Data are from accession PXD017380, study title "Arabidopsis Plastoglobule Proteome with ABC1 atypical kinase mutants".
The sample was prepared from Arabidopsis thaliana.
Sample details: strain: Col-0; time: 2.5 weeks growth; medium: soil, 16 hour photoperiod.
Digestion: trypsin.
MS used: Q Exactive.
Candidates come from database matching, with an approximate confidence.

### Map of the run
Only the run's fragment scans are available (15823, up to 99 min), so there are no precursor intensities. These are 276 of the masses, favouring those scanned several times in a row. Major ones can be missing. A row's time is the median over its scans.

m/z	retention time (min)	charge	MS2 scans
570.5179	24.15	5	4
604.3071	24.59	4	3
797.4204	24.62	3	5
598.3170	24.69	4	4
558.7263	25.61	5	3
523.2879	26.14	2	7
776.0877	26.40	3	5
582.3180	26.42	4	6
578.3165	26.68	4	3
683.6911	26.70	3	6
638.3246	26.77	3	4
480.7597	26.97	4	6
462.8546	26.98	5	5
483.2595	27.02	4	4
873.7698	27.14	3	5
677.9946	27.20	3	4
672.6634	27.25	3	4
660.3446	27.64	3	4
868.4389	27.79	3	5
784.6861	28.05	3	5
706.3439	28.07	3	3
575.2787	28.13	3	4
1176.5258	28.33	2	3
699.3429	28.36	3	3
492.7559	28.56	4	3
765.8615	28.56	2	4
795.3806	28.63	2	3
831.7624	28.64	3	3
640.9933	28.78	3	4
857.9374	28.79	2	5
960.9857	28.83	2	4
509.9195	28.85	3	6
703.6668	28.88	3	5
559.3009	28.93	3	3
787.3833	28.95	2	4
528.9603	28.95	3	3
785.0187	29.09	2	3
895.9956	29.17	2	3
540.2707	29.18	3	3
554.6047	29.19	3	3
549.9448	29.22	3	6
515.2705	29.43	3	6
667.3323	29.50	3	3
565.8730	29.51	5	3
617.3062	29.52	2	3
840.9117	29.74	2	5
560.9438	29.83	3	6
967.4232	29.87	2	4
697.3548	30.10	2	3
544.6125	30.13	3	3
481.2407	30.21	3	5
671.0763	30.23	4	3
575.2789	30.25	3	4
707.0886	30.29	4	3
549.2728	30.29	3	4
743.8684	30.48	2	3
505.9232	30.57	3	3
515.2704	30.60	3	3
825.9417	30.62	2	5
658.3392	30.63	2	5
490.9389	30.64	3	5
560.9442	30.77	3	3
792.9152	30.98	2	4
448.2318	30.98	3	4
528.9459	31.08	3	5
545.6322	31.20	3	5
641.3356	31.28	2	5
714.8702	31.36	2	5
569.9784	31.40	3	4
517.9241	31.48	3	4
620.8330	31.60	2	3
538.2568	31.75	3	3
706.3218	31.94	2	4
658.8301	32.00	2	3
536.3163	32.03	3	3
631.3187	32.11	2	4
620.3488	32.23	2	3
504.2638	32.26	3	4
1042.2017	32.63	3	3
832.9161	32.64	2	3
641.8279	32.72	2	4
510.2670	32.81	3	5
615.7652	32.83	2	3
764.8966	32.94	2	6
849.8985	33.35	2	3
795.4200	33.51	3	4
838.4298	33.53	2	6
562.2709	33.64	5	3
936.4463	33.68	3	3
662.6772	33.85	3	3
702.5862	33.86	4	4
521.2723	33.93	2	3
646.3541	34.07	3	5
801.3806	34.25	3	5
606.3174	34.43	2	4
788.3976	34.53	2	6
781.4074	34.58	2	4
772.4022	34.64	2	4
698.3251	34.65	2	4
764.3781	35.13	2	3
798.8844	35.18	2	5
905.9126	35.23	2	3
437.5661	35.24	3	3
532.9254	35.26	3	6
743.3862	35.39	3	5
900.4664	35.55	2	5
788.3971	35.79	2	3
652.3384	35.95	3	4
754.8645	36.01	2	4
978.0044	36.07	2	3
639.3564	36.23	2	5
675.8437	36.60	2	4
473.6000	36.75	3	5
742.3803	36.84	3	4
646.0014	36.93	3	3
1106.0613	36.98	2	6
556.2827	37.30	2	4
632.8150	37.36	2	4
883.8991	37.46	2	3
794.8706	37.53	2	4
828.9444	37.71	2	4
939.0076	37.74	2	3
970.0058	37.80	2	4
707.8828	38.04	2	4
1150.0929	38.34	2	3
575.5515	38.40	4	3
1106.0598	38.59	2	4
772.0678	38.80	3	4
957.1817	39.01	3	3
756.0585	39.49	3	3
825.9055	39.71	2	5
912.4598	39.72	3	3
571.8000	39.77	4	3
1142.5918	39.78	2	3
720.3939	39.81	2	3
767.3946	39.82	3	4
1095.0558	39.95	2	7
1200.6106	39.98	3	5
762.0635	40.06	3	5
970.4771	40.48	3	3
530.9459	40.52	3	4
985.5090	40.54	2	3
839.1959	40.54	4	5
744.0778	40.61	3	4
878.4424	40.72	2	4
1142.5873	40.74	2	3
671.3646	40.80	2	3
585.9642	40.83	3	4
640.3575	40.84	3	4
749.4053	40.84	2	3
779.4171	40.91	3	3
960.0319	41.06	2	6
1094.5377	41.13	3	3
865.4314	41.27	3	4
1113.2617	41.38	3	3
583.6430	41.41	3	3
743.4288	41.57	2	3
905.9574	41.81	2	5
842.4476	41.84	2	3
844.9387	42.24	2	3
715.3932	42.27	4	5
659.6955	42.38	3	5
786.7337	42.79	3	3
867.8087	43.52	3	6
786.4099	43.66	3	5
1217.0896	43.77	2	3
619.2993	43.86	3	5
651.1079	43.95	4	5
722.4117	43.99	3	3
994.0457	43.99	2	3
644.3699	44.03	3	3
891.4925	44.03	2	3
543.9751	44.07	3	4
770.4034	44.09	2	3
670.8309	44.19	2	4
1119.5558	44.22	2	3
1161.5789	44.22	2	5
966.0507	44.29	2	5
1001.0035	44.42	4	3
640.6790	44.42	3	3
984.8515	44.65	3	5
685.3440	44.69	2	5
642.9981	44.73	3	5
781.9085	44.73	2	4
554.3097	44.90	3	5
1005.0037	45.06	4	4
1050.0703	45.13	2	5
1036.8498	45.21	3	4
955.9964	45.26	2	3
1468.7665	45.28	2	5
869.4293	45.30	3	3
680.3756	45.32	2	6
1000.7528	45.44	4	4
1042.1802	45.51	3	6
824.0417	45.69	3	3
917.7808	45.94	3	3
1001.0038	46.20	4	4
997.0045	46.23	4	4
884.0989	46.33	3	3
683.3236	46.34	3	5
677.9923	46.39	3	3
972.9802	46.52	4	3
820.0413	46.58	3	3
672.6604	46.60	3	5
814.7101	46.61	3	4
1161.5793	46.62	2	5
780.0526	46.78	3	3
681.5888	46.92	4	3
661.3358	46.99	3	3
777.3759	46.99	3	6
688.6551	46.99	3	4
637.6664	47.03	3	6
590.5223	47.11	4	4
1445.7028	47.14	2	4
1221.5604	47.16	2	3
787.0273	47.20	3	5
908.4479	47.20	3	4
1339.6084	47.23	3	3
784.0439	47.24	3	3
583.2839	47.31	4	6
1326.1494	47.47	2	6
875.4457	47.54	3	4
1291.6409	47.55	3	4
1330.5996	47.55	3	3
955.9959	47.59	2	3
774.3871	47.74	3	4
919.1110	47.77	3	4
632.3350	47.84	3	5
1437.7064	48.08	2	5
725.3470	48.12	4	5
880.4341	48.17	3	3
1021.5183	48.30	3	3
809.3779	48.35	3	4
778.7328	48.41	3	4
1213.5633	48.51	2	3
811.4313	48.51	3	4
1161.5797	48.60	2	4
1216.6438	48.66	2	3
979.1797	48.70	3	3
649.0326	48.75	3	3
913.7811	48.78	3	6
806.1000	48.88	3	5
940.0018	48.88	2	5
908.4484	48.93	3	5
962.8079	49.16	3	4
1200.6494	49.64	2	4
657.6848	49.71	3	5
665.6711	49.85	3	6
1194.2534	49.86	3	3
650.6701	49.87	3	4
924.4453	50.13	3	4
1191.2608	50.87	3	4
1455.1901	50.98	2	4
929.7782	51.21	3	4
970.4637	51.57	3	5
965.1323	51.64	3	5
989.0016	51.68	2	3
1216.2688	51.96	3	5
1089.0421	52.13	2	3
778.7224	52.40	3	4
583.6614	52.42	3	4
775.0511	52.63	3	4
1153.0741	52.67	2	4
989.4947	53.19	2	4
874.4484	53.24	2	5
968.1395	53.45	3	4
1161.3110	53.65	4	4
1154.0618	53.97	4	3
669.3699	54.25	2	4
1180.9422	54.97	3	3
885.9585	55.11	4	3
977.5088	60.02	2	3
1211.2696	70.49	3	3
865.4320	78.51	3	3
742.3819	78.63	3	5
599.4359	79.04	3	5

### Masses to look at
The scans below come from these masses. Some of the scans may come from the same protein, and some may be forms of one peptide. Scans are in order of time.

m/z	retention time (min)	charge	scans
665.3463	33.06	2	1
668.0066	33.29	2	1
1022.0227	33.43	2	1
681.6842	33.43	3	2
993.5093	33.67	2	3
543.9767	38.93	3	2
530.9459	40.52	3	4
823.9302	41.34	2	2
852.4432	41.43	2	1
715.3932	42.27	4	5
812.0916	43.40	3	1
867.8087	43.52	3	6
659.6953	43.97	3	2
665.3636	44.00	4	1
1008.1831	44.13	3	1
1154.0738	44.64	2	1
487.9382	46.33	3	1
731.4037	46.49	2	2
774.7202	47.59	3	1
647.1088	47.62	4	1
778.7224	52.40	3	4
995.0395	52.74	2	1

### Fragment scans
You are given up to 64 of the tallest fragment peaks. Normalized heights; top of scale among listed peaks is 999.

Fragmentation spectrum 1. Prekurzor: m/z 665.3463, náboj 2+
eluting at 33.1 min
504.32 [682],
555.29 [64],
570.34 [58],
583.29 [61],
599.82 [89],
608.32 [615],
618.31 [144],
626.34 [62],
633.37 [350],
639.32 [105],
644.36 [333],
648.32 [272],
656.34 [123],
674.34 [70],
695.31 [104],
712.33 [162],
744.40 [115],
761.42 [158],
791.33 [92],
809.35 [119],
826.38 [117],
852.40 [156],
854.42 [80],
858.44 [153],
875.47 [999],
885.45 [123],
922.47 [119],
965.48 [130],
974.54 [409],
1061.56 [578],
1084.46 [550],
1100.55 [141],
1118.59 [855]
Rank 1: no peptide assigned

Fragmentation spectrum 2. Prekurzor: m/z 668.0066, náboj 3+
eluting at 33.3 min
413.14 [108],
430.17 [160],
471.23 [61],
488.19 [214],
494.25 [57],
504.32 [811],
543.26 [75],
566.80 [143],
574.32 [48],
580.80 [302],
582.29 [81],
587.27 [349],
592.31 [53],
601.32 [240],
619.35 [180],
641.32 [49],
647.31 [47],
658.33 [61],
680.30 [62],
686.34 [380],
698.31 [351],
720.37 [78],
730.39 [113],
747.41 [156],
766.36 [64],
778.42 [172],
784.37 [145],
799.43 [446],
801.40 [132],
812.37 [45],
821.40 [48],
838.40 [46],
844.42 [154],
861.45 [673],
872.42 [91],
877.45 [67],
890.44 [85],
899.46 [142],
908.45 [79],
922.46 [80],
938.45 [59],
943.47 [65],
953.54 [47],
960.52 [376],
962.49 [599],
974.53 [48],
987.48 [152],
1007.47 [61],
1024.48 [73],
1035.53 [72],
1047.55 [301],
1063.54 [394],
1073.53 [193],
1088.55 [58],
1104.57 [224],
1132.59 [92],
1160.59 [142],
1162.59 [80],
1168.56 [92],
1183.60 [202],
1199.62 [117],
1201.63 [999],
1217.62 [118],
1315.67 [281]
Rank 1: no peptide assigned

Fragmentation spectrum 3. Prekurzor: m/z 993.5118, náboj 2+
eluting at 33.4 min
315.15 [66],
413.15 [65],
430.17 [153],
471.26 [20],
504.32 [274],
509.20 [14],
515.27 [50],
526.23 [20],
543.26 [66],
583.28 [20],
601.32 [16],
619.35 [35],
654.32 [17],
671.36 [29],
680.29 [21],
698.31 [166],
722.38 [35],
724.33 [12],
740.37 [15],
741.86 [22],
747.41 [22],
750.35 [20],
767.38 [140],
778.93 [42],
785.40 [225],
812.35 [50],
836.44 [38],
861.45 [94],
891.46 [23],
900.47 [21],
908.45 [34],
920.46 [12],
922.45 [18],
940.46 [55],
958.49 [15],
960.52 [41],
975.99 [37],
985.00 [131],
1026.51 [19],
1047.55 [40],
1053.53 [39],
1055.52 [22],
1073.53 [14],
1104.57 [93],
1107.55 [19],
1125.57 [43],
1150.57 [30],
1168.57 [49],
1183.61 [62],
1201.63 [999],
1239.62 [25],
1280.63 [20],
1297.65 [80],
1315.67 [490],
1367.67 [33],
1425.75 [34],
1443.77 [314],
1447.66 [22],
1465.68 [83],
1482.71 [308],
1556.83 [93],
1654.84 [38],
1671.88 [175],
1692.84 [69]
Rank 1: WQDIKNPGSVNQDPIFK
Estimated confidence: near certain
From: Chlorophyll a-b binding protein 4, chloroplastic (LHCA4, P27521)
Peaks accounted for:
1201.63,y11
1315.67,y12
1443.77,y13
1482.71,b13
504.32,y4
785.40,b6
1671.88,y15
430.17,b3
767.38,b6-H2O
985.00,precursor-NH3(2+)
861.45,y7
1104.57,y10
1465.68,b13-NH3
1297.65,y12-H2O
1692.84,b15
543.26,b4
315.15,b2
413.15,b3-NH3
1183.61,y11-H2O
515.27,a4
1125.57,b10
778.93,y14(2+)
960.52,y8
1047.55,y9
836.44,y15(2+)
1654.84,y15-NH3
722.38,y13(2+)
619.35,y5
1425.75,y13-H2O
1367.67,b12
671.36,b5
1239.62,b11
891.46,y16-H2O(2+)
741.86,b13(2+)
747.41,y6
900.47,y16(2+)
471.26,internal-DIKN
526.23,b4-NH3
1026.51,b9
922.45,b8-NH3
654.32,b5-NH3
920.46,b16(2+)

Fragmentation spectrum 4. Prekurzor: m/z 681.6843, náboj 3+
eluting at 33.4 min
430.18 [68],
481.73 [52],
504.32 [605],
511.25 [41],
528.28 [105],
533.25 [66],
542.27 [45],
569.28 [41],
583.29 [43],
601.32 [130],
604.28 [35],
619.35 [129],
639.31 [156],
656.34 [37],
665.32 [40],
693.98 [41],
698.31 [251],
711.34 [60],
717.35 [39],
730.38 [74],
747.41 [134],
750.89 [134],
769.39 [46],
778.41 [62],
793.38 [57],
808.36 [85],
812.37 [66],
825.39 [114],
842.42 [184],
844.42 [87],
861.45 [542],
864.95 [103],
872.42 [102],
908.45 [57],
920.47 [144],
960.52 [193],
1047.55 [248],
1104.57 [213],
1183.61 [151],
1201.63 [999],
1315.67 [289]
Compared with scan 3, this peptide measures about 57.02 Da heavier. Shared peaks include scan 3's y5, y6, y7, y8, y9, y10, y11 and y12. Moved by the same mass, divided by the ion's charge: that scan's b6 to 842.42, y13(2+) to 750.89, y15(2+) to 864.95.
Rank 1: WQDIK[Carbamidomethyl]NPGSVNQDPIFK
Estimated confidence: very likely
From: Chlorophyll a-b binding protein 4, chloroplastic (LHCA4, P27521)
Peaks accounted for:
1201.63,y11
504.32,y4
861.45,y7
1315.67,y12
1047.55,y9
1104.57,y10
960.52,y8
842.42,b6
1183.61,y11-H2O
920.47,y16-NH3(2+)
750.89,y13(2+)
747.41,y6
601.32,y11(2+)
619.35,y5
825.39,b6-NH3
528.28,internal-DIK[Carbamidomethyl]N
864.95,y15(2+)
844.42,y7-NH3
730.38,y6-NH3
711.34,b5-NH3
542.27,b9(2+)
583.29,b10-NH3(2+)

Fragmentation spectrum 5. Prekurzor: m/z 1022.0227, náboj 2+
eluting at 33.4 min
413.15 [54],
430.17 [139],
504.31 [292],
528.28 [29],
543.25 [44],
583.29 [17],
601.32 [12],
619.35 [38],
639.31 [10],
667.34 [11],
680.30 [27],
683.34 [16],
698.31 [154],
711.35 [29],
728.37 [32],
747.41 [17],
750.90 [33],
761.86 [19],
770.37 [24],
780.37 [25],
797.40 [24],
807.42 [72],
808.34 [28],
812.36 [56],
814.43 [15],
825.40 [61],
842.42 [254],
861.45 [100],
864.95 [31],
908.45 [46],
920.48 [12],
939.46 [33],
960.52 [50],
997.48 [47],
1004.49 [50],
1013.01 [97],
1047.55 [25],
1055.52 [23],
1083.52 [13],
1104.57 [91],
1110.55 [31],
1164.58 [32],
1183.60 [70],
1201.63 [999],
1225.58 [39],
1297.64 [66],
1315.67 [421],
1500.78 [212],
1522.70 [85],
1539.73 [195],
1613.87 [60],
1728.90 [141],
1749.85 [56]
Same neutral mass as scan 4, at another charge and at about the same time. The peaks in common include scan 4's y8, y9, y10, y11, y11(2+), y12, y13(2+) and y15(2+).
Rank 1: WQDIK[Carbamidomethyl]NPGSVNQDPIFK
Estimated confidence: very likely
From: Chlorophyll a-b binding protein 4, chloroplastic (LHCA4, P27521)
Peaks accounted for:
1201.63,y11
1315.67,y12
504.31,y4
842.42,b6
1500.78,y13
1539.73,b13
1728.90,y15
430.17,b3
861.45,y7
1013.01,precursor-H2O(2+)
1104.57,y10
1522.70,b13-NH3
1183.60,y11-H2O
1297.64,y12-H2O
825.40,b6-NH3
1613.87,y14
1749.85,b15
413.15,b3-NH3
960.52,y8
543.25,b4
619.35,y5
750.90,y13(2+)
939.46,b7
728.37,b5
1164.58,b10-H2O
864.95,y15(2+)
711.35,b5-NH3
528.28,internal-DIK[Carbamidomethyl]N
1047.55,y9
770.37,b13(2+)
761.86,b13-NH3(2+)
583.29,b10-NH3(2+)
747.41,y6
1083.52,b9
920.48,y16-NH3(2+)
601.32,y11(2+)

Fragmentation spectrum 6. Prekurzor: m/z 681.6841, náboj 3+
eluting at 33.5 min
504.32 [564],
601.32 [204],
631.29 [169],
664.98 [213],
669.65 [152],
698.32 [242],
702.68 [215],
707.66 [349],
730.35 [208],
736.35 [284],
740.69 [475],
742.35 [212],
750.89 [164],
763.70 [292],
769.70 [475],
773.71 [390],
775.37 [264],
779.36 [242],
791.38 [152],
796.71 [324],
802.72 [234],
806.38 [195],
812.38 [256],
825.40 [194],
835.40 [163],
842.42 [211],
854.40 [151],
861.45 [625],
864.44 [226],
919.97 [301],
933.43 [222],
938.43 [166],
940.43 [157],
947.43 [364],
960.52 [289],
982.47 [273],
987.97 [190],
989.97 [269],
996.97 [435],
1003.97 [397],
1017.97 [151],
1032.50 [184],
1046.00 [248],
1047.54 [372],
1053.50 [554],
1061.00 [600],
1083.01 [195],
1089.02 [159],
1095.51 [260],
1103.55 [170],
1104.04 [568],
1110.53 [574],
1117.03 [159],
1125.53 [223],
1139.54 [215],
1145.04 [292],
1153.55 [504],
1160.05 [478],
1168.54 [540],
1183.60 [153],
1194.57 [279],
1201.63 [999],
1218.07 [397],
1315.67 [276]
Rank 1: WQDIK[Carbamidomethyl]NPGSVNQDPIFK
Estimated confidence: long shot
From: Chlorophyll a-b binding protein 4, chloroplastic (LHCA4, P27521), if the peptide is right
Peaks accounted for:
1201.63,y11
861.45,y7
504.32,y4
919.97,y16-H2O(2+)
960.52,y8
1315.67,y12
842.42,b6
601.32,y11(2+)
825.40,b6-NH3

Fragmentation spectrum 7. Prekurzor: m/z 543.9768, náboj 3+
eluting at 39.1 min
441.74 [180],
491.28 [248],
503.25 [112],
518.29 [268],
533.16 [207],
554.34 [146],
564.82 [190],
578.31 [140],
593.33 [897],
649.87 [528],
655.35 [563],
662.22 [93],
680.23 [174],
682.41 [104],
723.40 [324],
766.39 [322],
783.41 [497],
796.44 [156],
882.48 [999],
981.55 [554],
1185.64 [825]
Rank 1: LAFLGFVVQHNVTGK
Estimated confidence: near certain
From: Chlorophyll a-b binding protein 4, chloroplastic (LHCA4, P27521)
Peaks accounted for:
882.48,y8
593.33,y11(2+)
1185.64,y11
655.35,y6
981.55,y9
649.87,y12(2+)
783.41,y7
723.40,y13(2+)
766.39,y7-NH3
518.29,y5
491.28,y9(2+)
564.82,y10(2+)

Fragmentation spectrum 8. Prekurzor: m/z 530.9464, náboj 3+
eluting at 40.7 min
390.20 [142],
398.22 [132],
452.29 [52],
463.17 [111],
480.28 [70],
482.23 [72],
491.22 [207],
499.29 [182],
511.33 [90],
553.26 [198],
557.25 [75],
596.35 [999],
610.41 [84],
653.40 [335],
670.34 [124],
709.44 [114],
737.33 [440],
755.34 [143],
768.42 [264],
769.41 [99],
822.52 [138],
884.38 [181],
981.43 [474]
Rank 1: IGIINVPEW[Oxidation]YDAGK
Estimated confidence: toss-up
From: Chlorophyll a-b binding protein 4, chloroplastic (LHCA4, P27521), if the peptide is right
Peaks accounted for:
981.43,y8
737.33,y6-H2O
491.22,y8(2+)
553.26,y5
884.38,y7
755.34,y6
390.20,y4
511.33,b5

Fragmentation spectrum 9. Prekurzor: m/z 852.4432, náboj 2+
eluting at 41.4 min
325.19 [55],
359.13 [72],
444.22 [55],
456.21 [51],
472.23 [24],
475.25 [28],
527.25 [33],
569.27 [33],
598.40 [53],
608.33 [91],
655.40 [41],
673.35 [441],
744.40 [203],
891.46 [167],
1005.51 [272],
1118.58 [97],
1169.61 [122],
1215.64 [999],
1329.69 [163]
Rank 1: GGIFNPLNFAPTQEAK
Estimated confidence: near certain
From: Chlorophyll a-b binding protein 4, chloroplastic (LHCA4, P27521)
Peaks accounted for:
1215.64,y11
673.35,y6
1005.51,y9
744.40,y7
891.46,y8
1329.69,y12
1118.58,y10
608.33,y11(2+)
456.21,internal-PTQE
527.25,internal-PTQEA
569.27,b6-NH3
475.25,y4

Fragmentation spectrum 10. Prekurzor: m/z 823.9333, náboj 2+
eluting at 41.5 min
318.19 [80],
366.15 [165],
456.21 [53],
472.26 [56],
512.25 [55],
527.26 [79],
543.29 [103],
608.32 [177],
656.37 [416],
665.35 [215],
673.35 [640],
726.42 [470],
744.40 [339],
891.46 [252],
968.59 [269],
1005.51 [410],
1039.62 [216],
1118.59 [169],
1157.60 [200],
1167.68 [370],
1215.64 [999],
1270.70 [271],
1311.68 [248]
Against scan 9, the neutral mass is about 57.02 Da lighter. The peaks in common include scan 9's y6, y7, y8, y9, y10, y11 and y11(2+).
Rank 1: GIFNPLNFAPTQEAK
Estimated confidence: near certain
From: Chlorophyll a-b binding protein 4, chloroplastic (LHCA4, P27521)
Peaks accounted for:
1215.64,y11
673.35,y6
1005.51,y9
744.40,y7
891.46,y8
1311.68,y12-H2O
665.35,y12(2+)
608.32,y11(2+)
1118.59,y10
318.19,b3
472.26,internal-IFNP
512.25,b5-NH3
456.21,internal-PTQE

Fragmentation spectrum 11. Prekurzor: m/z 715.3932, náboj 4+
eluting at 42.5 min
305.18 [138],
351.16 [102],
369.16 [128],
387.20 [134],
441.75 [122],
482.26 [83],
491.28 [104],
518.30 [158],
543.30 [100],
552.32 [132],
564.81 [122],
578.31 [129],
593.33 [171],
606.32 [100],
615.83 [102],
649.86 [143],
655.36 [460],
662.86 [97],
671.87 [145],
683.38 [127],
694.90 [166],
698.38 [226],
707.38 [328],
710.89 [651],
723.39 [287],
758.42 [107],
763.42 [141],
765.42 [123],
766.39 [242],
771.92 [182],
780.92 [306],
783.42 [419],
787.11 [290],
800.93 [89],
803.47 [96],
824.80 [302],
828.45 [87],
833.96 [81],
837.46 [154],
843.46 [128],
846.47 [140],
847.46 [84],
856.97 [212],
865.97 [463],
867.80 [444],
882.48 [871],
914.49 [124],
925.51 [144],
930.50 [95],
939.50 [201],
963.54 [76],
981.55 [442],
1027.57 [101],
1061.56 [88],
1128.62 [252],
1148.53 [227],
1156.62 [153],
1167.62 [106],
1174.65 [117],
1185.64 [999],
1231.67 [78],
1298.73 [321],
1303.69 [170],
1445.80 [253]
Against scan 7, this peptide measures about 1228.64 Da heavier. Recurring here: scan 7's y8, y9, y9(2+), y10(2+), y11, y11(2+), y12(2+) and y13(2+).
Rank 1: EKELANGRLAM[Oxidation]LAFLGFVVQHNVTGK
Estimated confidence: near certain
From: Chlorophyll a-b binding protein 4, chloroplastic (LHCA4, P27521)
Peaks accounted for:
1185.64,y11
882.48,y8
710.89,precursor-H2O(4+)
865.97,b16(2+)
655.36,y6
867.80,y24(3+)
981.55,y9
783.42,y7
707.38,b13(2+)
1298.73,y12
780.92,b14(2+)
824.80,y23(3+)
787.11,y22(3+)
723.39,y13(2+)
1445.80,y13
1128.62,y10
766.39,y7-NH3
698.38,b13-H2O(2+)
856.97,b16-H2O(2+)
939.50,b17(2+)
771.92,b14-H2O(2+)
593.33,y11(2+)
518.30,y5
837.46,b15(2+)
671.87,b12(2+)
649.86,y12(2+)
763.42,y21(3+)
305.18,y3
765.42,y7-H2O
564.81,y10(2+)
441.75,y8(2+)
1167.62,y11-H2O
491.28,y9(2+)
606.32,b11-H2O(2+)
662.86,b12-H2O(2+)
930.50,b17-H2O(2+)
828.45,b15-H2O(2+)
482.26,b4-H2O
963.54,y9-H2O

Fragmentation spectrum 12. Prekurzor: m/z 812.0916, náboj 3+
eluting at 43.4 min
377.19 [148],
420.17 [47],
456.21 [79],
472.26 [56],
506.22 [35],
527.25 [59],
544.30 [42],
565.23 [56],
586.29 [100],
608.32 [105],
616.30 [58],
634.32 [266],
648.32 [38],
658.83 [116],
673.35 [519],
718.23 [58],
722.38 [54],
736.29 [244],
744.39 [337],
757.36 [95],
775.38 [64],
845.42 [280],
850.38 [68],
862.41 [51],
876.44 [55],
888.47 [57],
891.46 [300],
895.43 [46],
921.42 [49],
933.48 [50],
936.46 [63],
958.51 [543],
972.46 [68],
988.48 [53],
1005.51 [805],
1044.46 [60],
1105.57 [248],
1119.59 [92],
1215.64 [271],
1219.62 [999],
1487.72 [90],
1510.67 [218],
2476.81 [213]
Compared with scan 9, the neutral mass is about 730.38 Da heavier. Shared peaks include scan 9's y6, y7, y8, y9, y11 and y11(2+).
Rank 1: KGEVGYPGGIFNPLNFAPTQEAK
Estimated confidence: very likely
From: Chlorophyll a-b binding protein 4, chloroplastic (LHCA4, P27521)
Peaks accounted for:
1219.62,b12
1005.51,y9
958.51,b10
673.35,y6
744.39,y7
891.46,y8
845.42,b9
1215.64,y11
634.32,b6
1105.57,b11
658.83,b13(2+)
608.32,y11(2+)
456.21,internal-PTQE
616.30,b6-H2O
988.48,y9-NH3

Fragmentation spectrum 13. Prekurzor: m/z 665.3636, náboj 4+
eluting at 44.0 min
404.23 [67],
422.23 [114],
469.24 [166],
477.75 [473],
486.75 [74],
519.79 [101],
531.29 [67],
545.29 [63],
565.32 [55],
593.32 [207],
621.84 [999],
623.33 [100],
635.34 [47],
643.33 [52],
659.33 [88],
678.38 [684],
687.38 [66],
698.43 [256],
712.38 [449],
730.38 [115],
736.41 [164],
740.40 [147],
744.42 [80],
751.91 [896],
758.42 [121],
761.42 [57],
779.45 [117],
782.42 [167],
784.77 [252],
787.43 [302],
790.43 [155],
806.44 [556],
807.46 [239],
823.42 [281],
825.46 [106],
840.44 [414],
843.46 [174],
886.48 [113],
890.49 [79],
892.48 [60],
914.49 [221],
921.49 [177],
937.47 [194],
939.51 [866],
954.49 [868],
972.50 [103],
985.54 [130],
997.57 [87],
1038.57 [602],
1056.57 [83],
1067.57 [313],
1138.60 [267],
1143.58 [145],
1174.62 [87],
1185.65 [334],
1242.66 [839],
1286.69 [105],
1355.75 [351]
Rank 1: ELANGRLAM[Oxidation]LAFLGFVVQH[Carbamidomethyl]NVTGK
Estimated confidence: likely
Close rivals: ELANGRLAM[Oxidation]LAFLGFVVQHNVTGK[Carbamidomethyl] - long shot
From: Chlorophyll a-b binding protein 4, chloroplastic (LHCA4, P27521), if the peptide is right
Peaks accounted for, assuming the first:
621.84,y11(2+)
751.91,y13(2+)
954.49,b9-H2O
939.51,y8
1242.66,y11
678.38,y12(2+)
1038.57,y9
477.75,b9-H2O(2+)
712.38,y6
840.44,y7
1355.75,y12
1185.65,y10
1067.57,b10-H2O
787.43,y14(2+)
823.42,y7-NH3
1138.60,b11-H2O
807.46,b8-H2O
593.32,y10(2+)
921.49,y8-H2O
782.42,y21(3+)
736.41,b7-H2O
825.46,b8
972.50,b9
519.79,y9(2+)
623.33,b6-H2O
744.42,y20(3+)
486.75,b9(2+)
404.23,b8-H2O(2+)

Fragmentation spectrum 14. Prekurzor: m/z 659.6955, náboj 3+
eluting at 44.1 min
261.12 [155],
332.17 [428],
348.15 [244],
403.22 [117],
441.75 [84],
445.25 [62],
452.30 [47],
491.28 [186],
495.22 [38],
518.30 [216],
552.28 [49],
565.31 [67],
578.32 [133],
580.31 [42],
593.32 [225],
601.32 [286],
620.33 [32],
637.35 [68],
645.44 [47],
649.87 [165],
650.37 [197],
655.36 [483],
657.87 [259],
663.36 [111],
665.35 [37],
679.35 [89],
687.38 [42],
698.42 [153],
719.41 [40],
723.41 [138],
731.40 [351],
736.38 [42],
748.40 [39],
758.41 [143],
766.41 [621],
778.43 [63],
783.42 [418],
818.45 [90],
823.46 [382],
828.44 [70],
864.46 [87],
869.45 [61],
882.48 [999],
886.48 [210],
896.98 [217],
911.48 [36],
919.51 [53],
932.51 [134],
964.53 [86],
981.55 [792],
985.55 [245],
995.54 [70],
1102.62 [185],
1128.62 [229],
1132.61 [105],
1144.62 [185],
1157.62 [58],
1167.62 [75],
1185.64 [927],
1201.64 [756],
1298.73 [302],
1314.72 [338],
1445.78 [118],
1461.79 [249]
Against scan 7, the neutral mass is about 347.16 Da heavier. Recurring here: scan 7's y7, y8, y9, y9(2+), y11, y11(2+), y12(2+) and y13(2+).
Rank 1: LAM[Dioxidation]LAFLGFVVQHNVTGK
Estimated confidence: very likely
From: Chlorophyll a-b binding protein 4, chloroplastic (LHCA4, P27521)
Peaks accounted for:
882.48,y8
1185.64,y11
981.55,y9
655.36,y6
783.42,y7
1298.73,y12
348.15,b3
1128.62,y10
593.32,y11(2+)
896.98,y16(2+)
518.30,y5
650.37,y12(2+) M+1
491.28,y9(2+)
649.87,y12(2+)
723.41,y13(2+)
932.51,y17(2+)
1445.78,y13
679.35,b6
864.46,y8-H2O
964.53,y9-NH3
441.75,y8(2+)
1167.62,y11-H2O
828.44,b15-NH3(2+)
637.35,y6-H2O

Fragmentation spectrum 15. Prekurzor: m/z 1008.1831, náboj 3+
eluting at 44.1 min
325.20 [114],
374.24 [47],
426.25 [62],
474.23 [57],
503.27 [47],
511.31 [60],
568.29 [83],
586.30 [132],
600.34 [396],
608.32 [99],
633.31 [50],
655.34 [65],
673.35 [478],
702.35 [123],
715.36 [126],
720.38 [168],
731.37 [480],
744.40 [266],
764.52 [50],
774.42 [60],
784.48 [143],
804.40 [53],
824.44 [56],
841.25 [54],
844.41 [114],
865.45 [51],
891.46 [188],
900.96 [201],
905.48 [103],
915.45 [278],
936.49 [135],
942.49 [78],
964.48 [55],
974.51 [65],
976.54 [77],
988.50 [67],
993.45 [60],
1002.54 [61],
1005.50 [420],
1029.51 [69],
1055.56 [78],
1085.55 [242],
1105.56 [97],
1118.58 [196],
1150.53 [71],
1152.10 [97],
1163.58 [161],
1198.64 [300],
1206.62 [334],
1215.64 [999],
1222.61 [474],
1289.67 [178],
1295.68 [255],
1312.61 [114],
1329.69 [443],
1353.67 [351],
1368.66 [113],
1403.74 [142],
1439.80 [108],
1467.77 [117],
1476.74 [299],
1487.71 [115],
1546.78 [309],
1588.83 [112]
Against scan 12, this peptide measures about 588.27 Da heavier. Shared peaks include scan 12's y6, y7, y8, y9, y11 and y11(2+). Shifted by that mass: that scan's b6 to 1222.61 (b11 here), b10 to 1546.78 (b15 here).
Rank 1: QYSLPKGEVGYPGGIFNPLNFAPTQEAK
Estimated confidence: very likely
From: Chlorophyll a-b binding protein 4, chloroplastic (LHCA4, P27521)
Peaks accounted for:
1215.64,y11
673.35,y6
1222.61,b11
1329.69,y12
1005.50,y9
1546.78,b15
1476.74,y13
744.40,y7
900.96,y17(2+)
1118.58,y10
891.46,y8
586.30,internal-PGGIFN
608.32,y11(2+)
655.34,y6-H2O
1002.54,b9
774.42,b7
474.23,b4-H2O

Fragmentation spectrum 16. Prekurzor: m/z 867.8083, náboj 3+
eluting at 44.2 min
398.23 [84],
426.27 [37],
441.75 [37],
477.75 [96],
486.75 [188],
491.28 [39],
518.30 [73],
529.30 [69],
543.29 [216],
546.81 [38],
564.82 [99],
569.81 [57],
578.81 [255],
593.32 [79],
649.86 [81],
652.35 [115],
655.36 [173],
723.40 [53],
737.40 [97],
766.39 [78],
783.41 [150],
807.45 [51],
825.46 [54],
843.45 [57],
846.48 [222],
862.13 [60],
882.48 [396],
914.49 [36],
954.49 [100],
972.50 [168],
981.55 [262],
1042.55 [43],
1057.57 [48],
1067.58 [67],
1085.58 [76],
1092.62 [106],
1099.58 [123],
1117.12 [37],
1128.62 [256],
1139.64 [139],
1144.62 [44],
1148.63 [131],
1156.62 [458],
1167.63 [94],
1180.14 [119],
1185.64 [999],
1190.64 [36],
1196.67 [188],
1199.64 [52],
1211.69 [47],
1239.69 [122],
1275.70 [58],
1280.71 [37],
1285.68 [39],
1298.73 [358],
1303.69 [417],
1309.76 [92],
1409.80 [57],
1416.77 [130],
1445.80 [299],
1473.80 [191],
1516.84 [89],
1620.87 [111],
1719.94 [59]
Relative to scan 11, the neutral mass is about 257.14 Da lighter. The peaks in common include that scan's y10, y10(2+), y11, y11(2+), y12, y12(2+), y13 and y13(2+). Shifted by that mass, divided by the ion's charge: that scan's b12(2+) to 543.29 (b10(2+) here), b13(2+) to 578.81 (b11(2+) here), b14(2+) to 652.35 (b12(2+) here), b16(2+) to 737.40 (b14(2+) here).
Rank 1: ELANGRLAM[Oxidation]LAFLGFVVQHNVTGK
Estimated confidence: near certain
From: Chlorophyll a-b binding protein 4, chloroplastic (LHCA4, P27521)
Peaks accounted for:
1185.64,y11
1156.62,b11
1303.69,b12
882.48,y8
1298.73,y12
1445.80,y13
981.55,y9
1128.62,y10
578.81,b11(2+)
846.48,precursor-CH4SO(3+)
543.29,b10(2+)
1473.80,b14
486.75,b9(2+)
655.36,y6
972.50,b9
783.41,y7
1416.77,b13
1099.58,b20(2+)
1239.69,b12-CH4SO
1180.14,y22(2+)
652.35,b12(2+)
1620.87,b15
1092.62,b11-CH4SO
954.49,b9-H2O
564.82,y10(2+)
737.40,b14(2+)
477.75,b9-H2O(2+)
1167.63,y11-H2O
1516.84,y14
649.86,y12(2+)
593.32,y11(2+)
766.39,y7-NH3
1085.58,b10
518.30,y5
1067.58,b10-H2O
862.13,precursor-NH3(3+)
1719.94,b16
1275.70,a12
1409.80,b14-CH4SO
569.81,b11-H2O(2+)
825.46,b8
723.40,y13(2+)
1199.64,b22(2+)
807.45,b8-H2O
1144.62,y21(2+)
1285.68,b12-H2O
491.28,y9(2+)
1280.71,y12-H2O
441.75,y8(2+)
1190.64,b22-H2O(2+)

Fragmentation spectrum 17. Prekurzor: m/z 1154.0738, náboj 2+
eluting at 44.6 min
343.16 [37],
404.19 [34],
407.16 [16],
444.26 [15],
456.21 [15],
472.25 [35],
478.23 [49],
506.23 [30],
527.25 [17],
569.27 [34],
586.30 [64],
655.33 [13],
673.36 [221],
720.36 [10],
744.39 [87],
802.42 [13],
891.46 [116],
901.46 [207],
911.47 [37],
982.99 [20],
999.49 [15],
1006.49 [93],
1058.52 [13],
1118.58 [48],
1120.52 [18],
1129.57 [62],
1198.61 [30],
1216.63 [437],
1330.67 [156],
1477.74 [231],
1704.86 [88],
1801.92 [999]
Compared with scan 12, this peptide measures about 127.12 Da lighter. Recurring here: scan 12's y6, y7 and y8.
Rank 1: GEVGYPGGIFNPLN[Deamidated]FAPTQEAK
Estimated confidence: very likely
From: Chlorophyll a-b binding protein 4, chloroplastic (LHCA4, P27521)
Peaks accounted for:
1801.92,y17
1216.63,y11
1477.74,y13
673.36,y6
901.46,y17(2+)
1330.67,y12
891.46,y8
1006.49,y9
1704.86,y16
744.39,y7
586.30,internal-PGGIFN
478.23,a5
506.23,b5
1198.61,y11-H2O
982.99,y18(2+)
527.25,internal-PTQEA
456.21,internal-PTQE

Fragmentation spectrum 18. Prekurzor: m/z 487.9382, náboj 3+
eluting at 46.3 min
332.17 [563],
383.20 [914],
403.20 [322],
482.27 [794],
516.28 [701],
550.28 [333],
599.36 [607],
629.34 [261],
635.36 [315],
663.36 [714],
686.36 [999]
Rank 1: LAM[Oxidation]LAFLGFVVQH
Estimated confidence: near certain
From: Chlorophyll a-b binding protein 4, chloroplastic (LHCA4, P27521)
Peaks accounted for:
686.36,y6
383.20,y3
482.27,y4
663.36,b6
516.28,b5
599.36,b6-CH4SO
332.17,b3
403.20,internal-AM[Oxidation]LA
635.36,a6
629.34,y5

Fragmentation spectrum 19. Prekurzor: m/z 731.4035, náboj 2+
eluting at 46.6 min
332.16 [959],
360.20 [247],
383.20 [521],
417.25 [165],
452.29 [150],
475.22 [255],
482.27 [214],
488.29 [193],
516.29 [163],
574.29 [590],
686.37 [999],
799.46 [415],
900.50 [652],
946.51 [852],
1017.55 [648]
The same neutral mass as scan 18, at another charge and at about the same time. The peaks in common include scan 18's b3, b5, y3, y4 and y6.
Rank 1: LAM[Oxidation]LAFLGFVVQH
Estimated confidence: near certain
From: Chlorophyll a-b binding protein 4, chloroplastic (LHCA4, P27521)
Peaks accounted for:
686.37,y6
332.16,b3
946.51,y8
1017.55,y9
383.20,y3
799.46,y7
482.27,y4
488.29,a5
516.29,b5
452.29,b5-CH4SO

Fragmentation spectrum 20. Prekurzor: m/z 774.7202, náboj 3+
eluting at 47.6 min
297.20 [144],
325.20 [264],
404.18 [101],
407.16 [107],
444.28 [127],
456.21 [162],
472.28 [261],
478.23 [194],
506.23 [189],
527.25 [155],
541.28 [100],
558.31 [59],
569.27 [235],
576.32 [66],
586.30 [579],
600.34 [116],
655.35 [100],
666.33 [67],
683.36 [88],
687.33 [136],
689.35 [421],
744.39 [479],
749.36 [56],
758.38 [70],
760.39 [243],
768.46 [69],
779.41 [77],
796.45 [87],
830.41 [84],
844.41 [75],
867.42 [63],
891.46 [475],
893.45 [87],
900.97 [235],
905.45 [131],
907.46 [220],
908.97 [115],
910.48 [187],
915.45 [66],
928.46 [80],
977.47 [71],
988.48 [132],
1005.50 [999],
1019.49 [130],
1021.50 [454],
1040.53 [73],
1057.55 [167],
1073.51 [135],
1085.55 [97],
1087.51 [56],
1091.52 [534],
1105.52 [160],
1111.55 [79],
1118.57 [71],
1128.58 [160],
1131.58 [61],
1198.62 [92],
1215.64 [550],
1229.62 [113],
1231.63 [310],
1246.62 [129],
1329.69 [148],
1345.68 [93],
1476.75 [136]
Rank 1: GEVGYPGGIFNP[Oxidation]LNFAPTQEAK
Estimated confidence: long shot
Close rivals: GEVGYPGGIFNPLNFAP[Oxidation]TQEAK - long shot
From: Chlorophyll a-b binding protein 4, chloroplastic (LHCA4, P27521), if the peptide is right
Peaks accounted for, assuming the first:
1005.50,y9
586.30,internal-PGGIFN
1091.52,b11
744.39,y7
891.46,y8
1231.63,y11
478.23,a5
506.23,b5
456.21,internal-PTQE
527.25,internal-PTQEA
1073.51,b11-H2O
988.48,y9-NH3
908.97,y17(2+)
655.35,y6-H2O
1345.68,y12
830.41,b9
1118.57,y10
977.47,b10

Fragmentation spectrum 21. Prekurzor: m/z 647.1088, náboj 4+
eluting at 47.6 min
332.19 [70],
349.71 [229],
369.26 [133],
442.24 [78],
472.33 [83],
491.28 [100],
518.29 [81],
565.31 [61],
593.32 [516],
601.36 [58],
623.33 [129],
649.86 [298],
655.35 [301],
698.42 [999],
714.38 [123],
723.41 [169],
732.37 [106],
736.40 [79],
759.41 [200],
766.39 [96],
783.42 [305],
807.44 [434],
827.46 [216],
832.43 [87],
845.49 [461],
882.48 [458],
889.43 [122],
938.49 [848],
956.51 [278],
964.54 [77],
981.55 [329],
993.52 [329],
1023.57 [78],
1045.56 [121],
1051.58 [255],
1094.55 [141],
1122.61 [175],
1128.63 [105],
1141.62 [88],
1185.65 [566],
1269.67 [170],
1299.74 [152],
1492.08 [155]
Relative to scan 16, this peptide measures about 16.00 Da lighter. Shared peaks include scan 16's y8, y9, y9(2+), y10, y11, y11(2+), y12(2+) and y13(2+). Moved by the same mass: that scan's b9 to 956.51.
Rank 1: ELANGRLAMLAFLGFVVQHNVTGK
Estimated confidence: very likely
From: Chlorophyll a-b binding protein 4, chloroplastic (LHCA4, P27521)
Peaks accounted for:
938.49,b9-H2O
1185.65,y11
593.32,y11(2+)
882.48,y8
807.44,b8-H2O
981.55,y9
783.42,y7
655.35,y6
649.86,y12(2+)
956.51,b9
1051.58,b10-H2O
1122.61,b11-H2O
1269.67,b12-H2O
723.41,y13(2+)
623.33,b6-H2O
714.38,y13-H2O(2+)
1128.63,y10
491.28,y9(2+)
766.39,y7-NH3
518.29,y5
736.40,b7-H2O
964.54,y9-NH3

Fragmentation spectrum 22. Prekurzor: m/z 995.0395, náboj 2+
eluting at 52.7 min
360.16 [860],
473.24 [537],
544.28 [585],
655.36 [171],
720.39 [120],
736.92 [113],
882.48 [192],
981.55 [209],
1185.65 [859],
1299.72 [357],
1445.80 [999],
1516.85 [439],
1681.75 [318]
Rank 1: [Formyl]-LAM[Oxidation]LAFLGFVVQHNVTGK
Estimated confidence: toss-up
From: Chlorophyll a-b binding protein 4, chloroplastic (LHCA4, P27521), if the peptide is right
Peaks accounted for:
1445.80,y13
360.16,b3
1185.65,y11
544.28,b5
473.24,b4
1516.85,y14
981.55,y9
882.48,y8
655.36,y6

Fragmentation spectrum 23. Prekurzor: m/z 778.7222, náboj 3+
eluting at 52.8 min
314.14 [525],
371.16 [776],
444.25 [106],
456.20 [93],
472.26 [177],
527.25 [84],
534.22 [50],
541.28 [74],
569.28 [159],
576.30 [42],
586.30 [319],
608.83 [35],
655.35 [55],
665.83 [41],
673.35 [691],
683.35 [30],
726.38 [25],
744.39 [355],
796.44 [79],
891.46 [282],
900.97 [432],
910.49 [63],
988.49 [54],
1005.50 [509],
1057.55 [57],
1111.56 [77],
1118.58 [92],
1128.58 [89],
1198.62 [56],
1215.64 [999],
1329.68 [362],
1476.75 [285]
Relative to scan 17, the neutral mass is about 27.01 Da heavier. Shared peaks include scan 17's y6, y7 and y8.
Rank 1: [Formyl]-GEVGYPGGIFNPLNFAPTQEAK
Estimated confidence: very likely
From: Chlorophyll a-b binding protein 4, chloroplastic (LHCA4, P27521)
Peaks accounted for:
1215.64,y11
371.16,b4
673.35,y6
314.14,b3
1005.50,y9
900.97,y17(2+)
1329.68,y12
744.39,y7
586.30,internal-PGGIFN
1476.75,y13
891.46,y8
472.26,internal-IFNP
1118.58,y10
527.25,internal-PTQEA
1198.62,y11-NH3
655.35,y6-H2O
988.49,y9-NH3
534.22,b5
576.30,y5
726.38,y7-H2O

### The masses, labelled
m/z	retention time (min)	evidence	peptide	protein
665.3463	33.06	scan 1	no label	-
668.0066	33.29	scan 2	no label	-
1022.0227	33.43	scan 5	WQDIK[Carbamidomethyl]NPGSVNQDPIFK	LHCA4
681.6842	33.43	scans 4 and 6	WQDIK[Carbamidomethyl]NPGSVNQDPIFK	LHCA4
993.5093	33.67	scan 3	WQDIKNPGSVNQDPIFK	LHCA4
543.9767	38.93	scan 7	LAFLGFVVQHNVTGK	LHCA4
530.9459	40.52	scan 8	IGIINVPEW[Oxidation]YDAGK (only a guess)	LHCA4, if the peptide is right
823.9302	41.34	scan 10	GIFNPLNFAPTQEAK	LHCA4
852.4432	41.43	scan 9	GGIFNPLNFAPTQEAK	LHCA4
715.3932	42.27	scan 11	EKELANGRLAM[Oxidation]LAFLGFVVQHNVTGK	LHCA4
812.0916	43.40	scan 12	KGEVGYPGGIFNPLNFAPTQEAK	LHCA4
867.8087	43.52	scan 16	ELANGRLAM[Oxidation]LAFLGFVVQHNVTGK	LHCA4
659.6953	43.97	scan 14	LAM[Dioxidation]LAFLGFVVQHNVTGK	LHCA4
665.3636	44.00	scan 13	ELANGRLAM[Oxidation]LAFLGFVVQH[Carbamidomethyl]NVTGK (uncertain)	LHCA4, if the peptide is right
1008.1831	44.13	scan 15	QYSLPKGEVGYPGGIFNPLNFAPTQEAK	LHCA4
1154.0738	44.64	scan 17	GEVGYPGGIFNPLN[Deamidated]FAPTQEAK	LHCA4
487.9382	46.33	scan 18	LAM[Oxidation]LAFLGFVVQH	LHCA4
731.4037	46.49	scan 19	LAM[Oxidation]LAFLGFVVQH	LHCA4
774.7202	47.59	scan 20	GEVGYPGGIFNP[Oxidation]LNFAPTQEAK (only a guess)	LHCA4, if the peptide is right
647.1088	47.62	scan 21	ELANGRLAMLAFLGFVVQHNVTGK	LHCA4
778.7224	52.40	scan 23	[Formyl]-GEVGYPGGIFNPLNFAPTQEAK	LHCA4
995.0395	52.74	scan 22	[Formyl]-LAM[Oxidation]LAFLGFVVQHNVTGK (only a guess)	LHCA4, if the peptide is right

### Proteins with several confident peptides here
- Scans 3, 4, 5, 7, 9, 10, 11, 12, 14, 15, 16, 17, 18, 19, 21 and 23: 11 peptides of Chlorophyll a-b binding protein 4, chloroplastic (LHCA4, P27521). These scans cover residues 158-228 of its 251 residues. Scans 6, 8, 13, 20 and 22 may belong here too.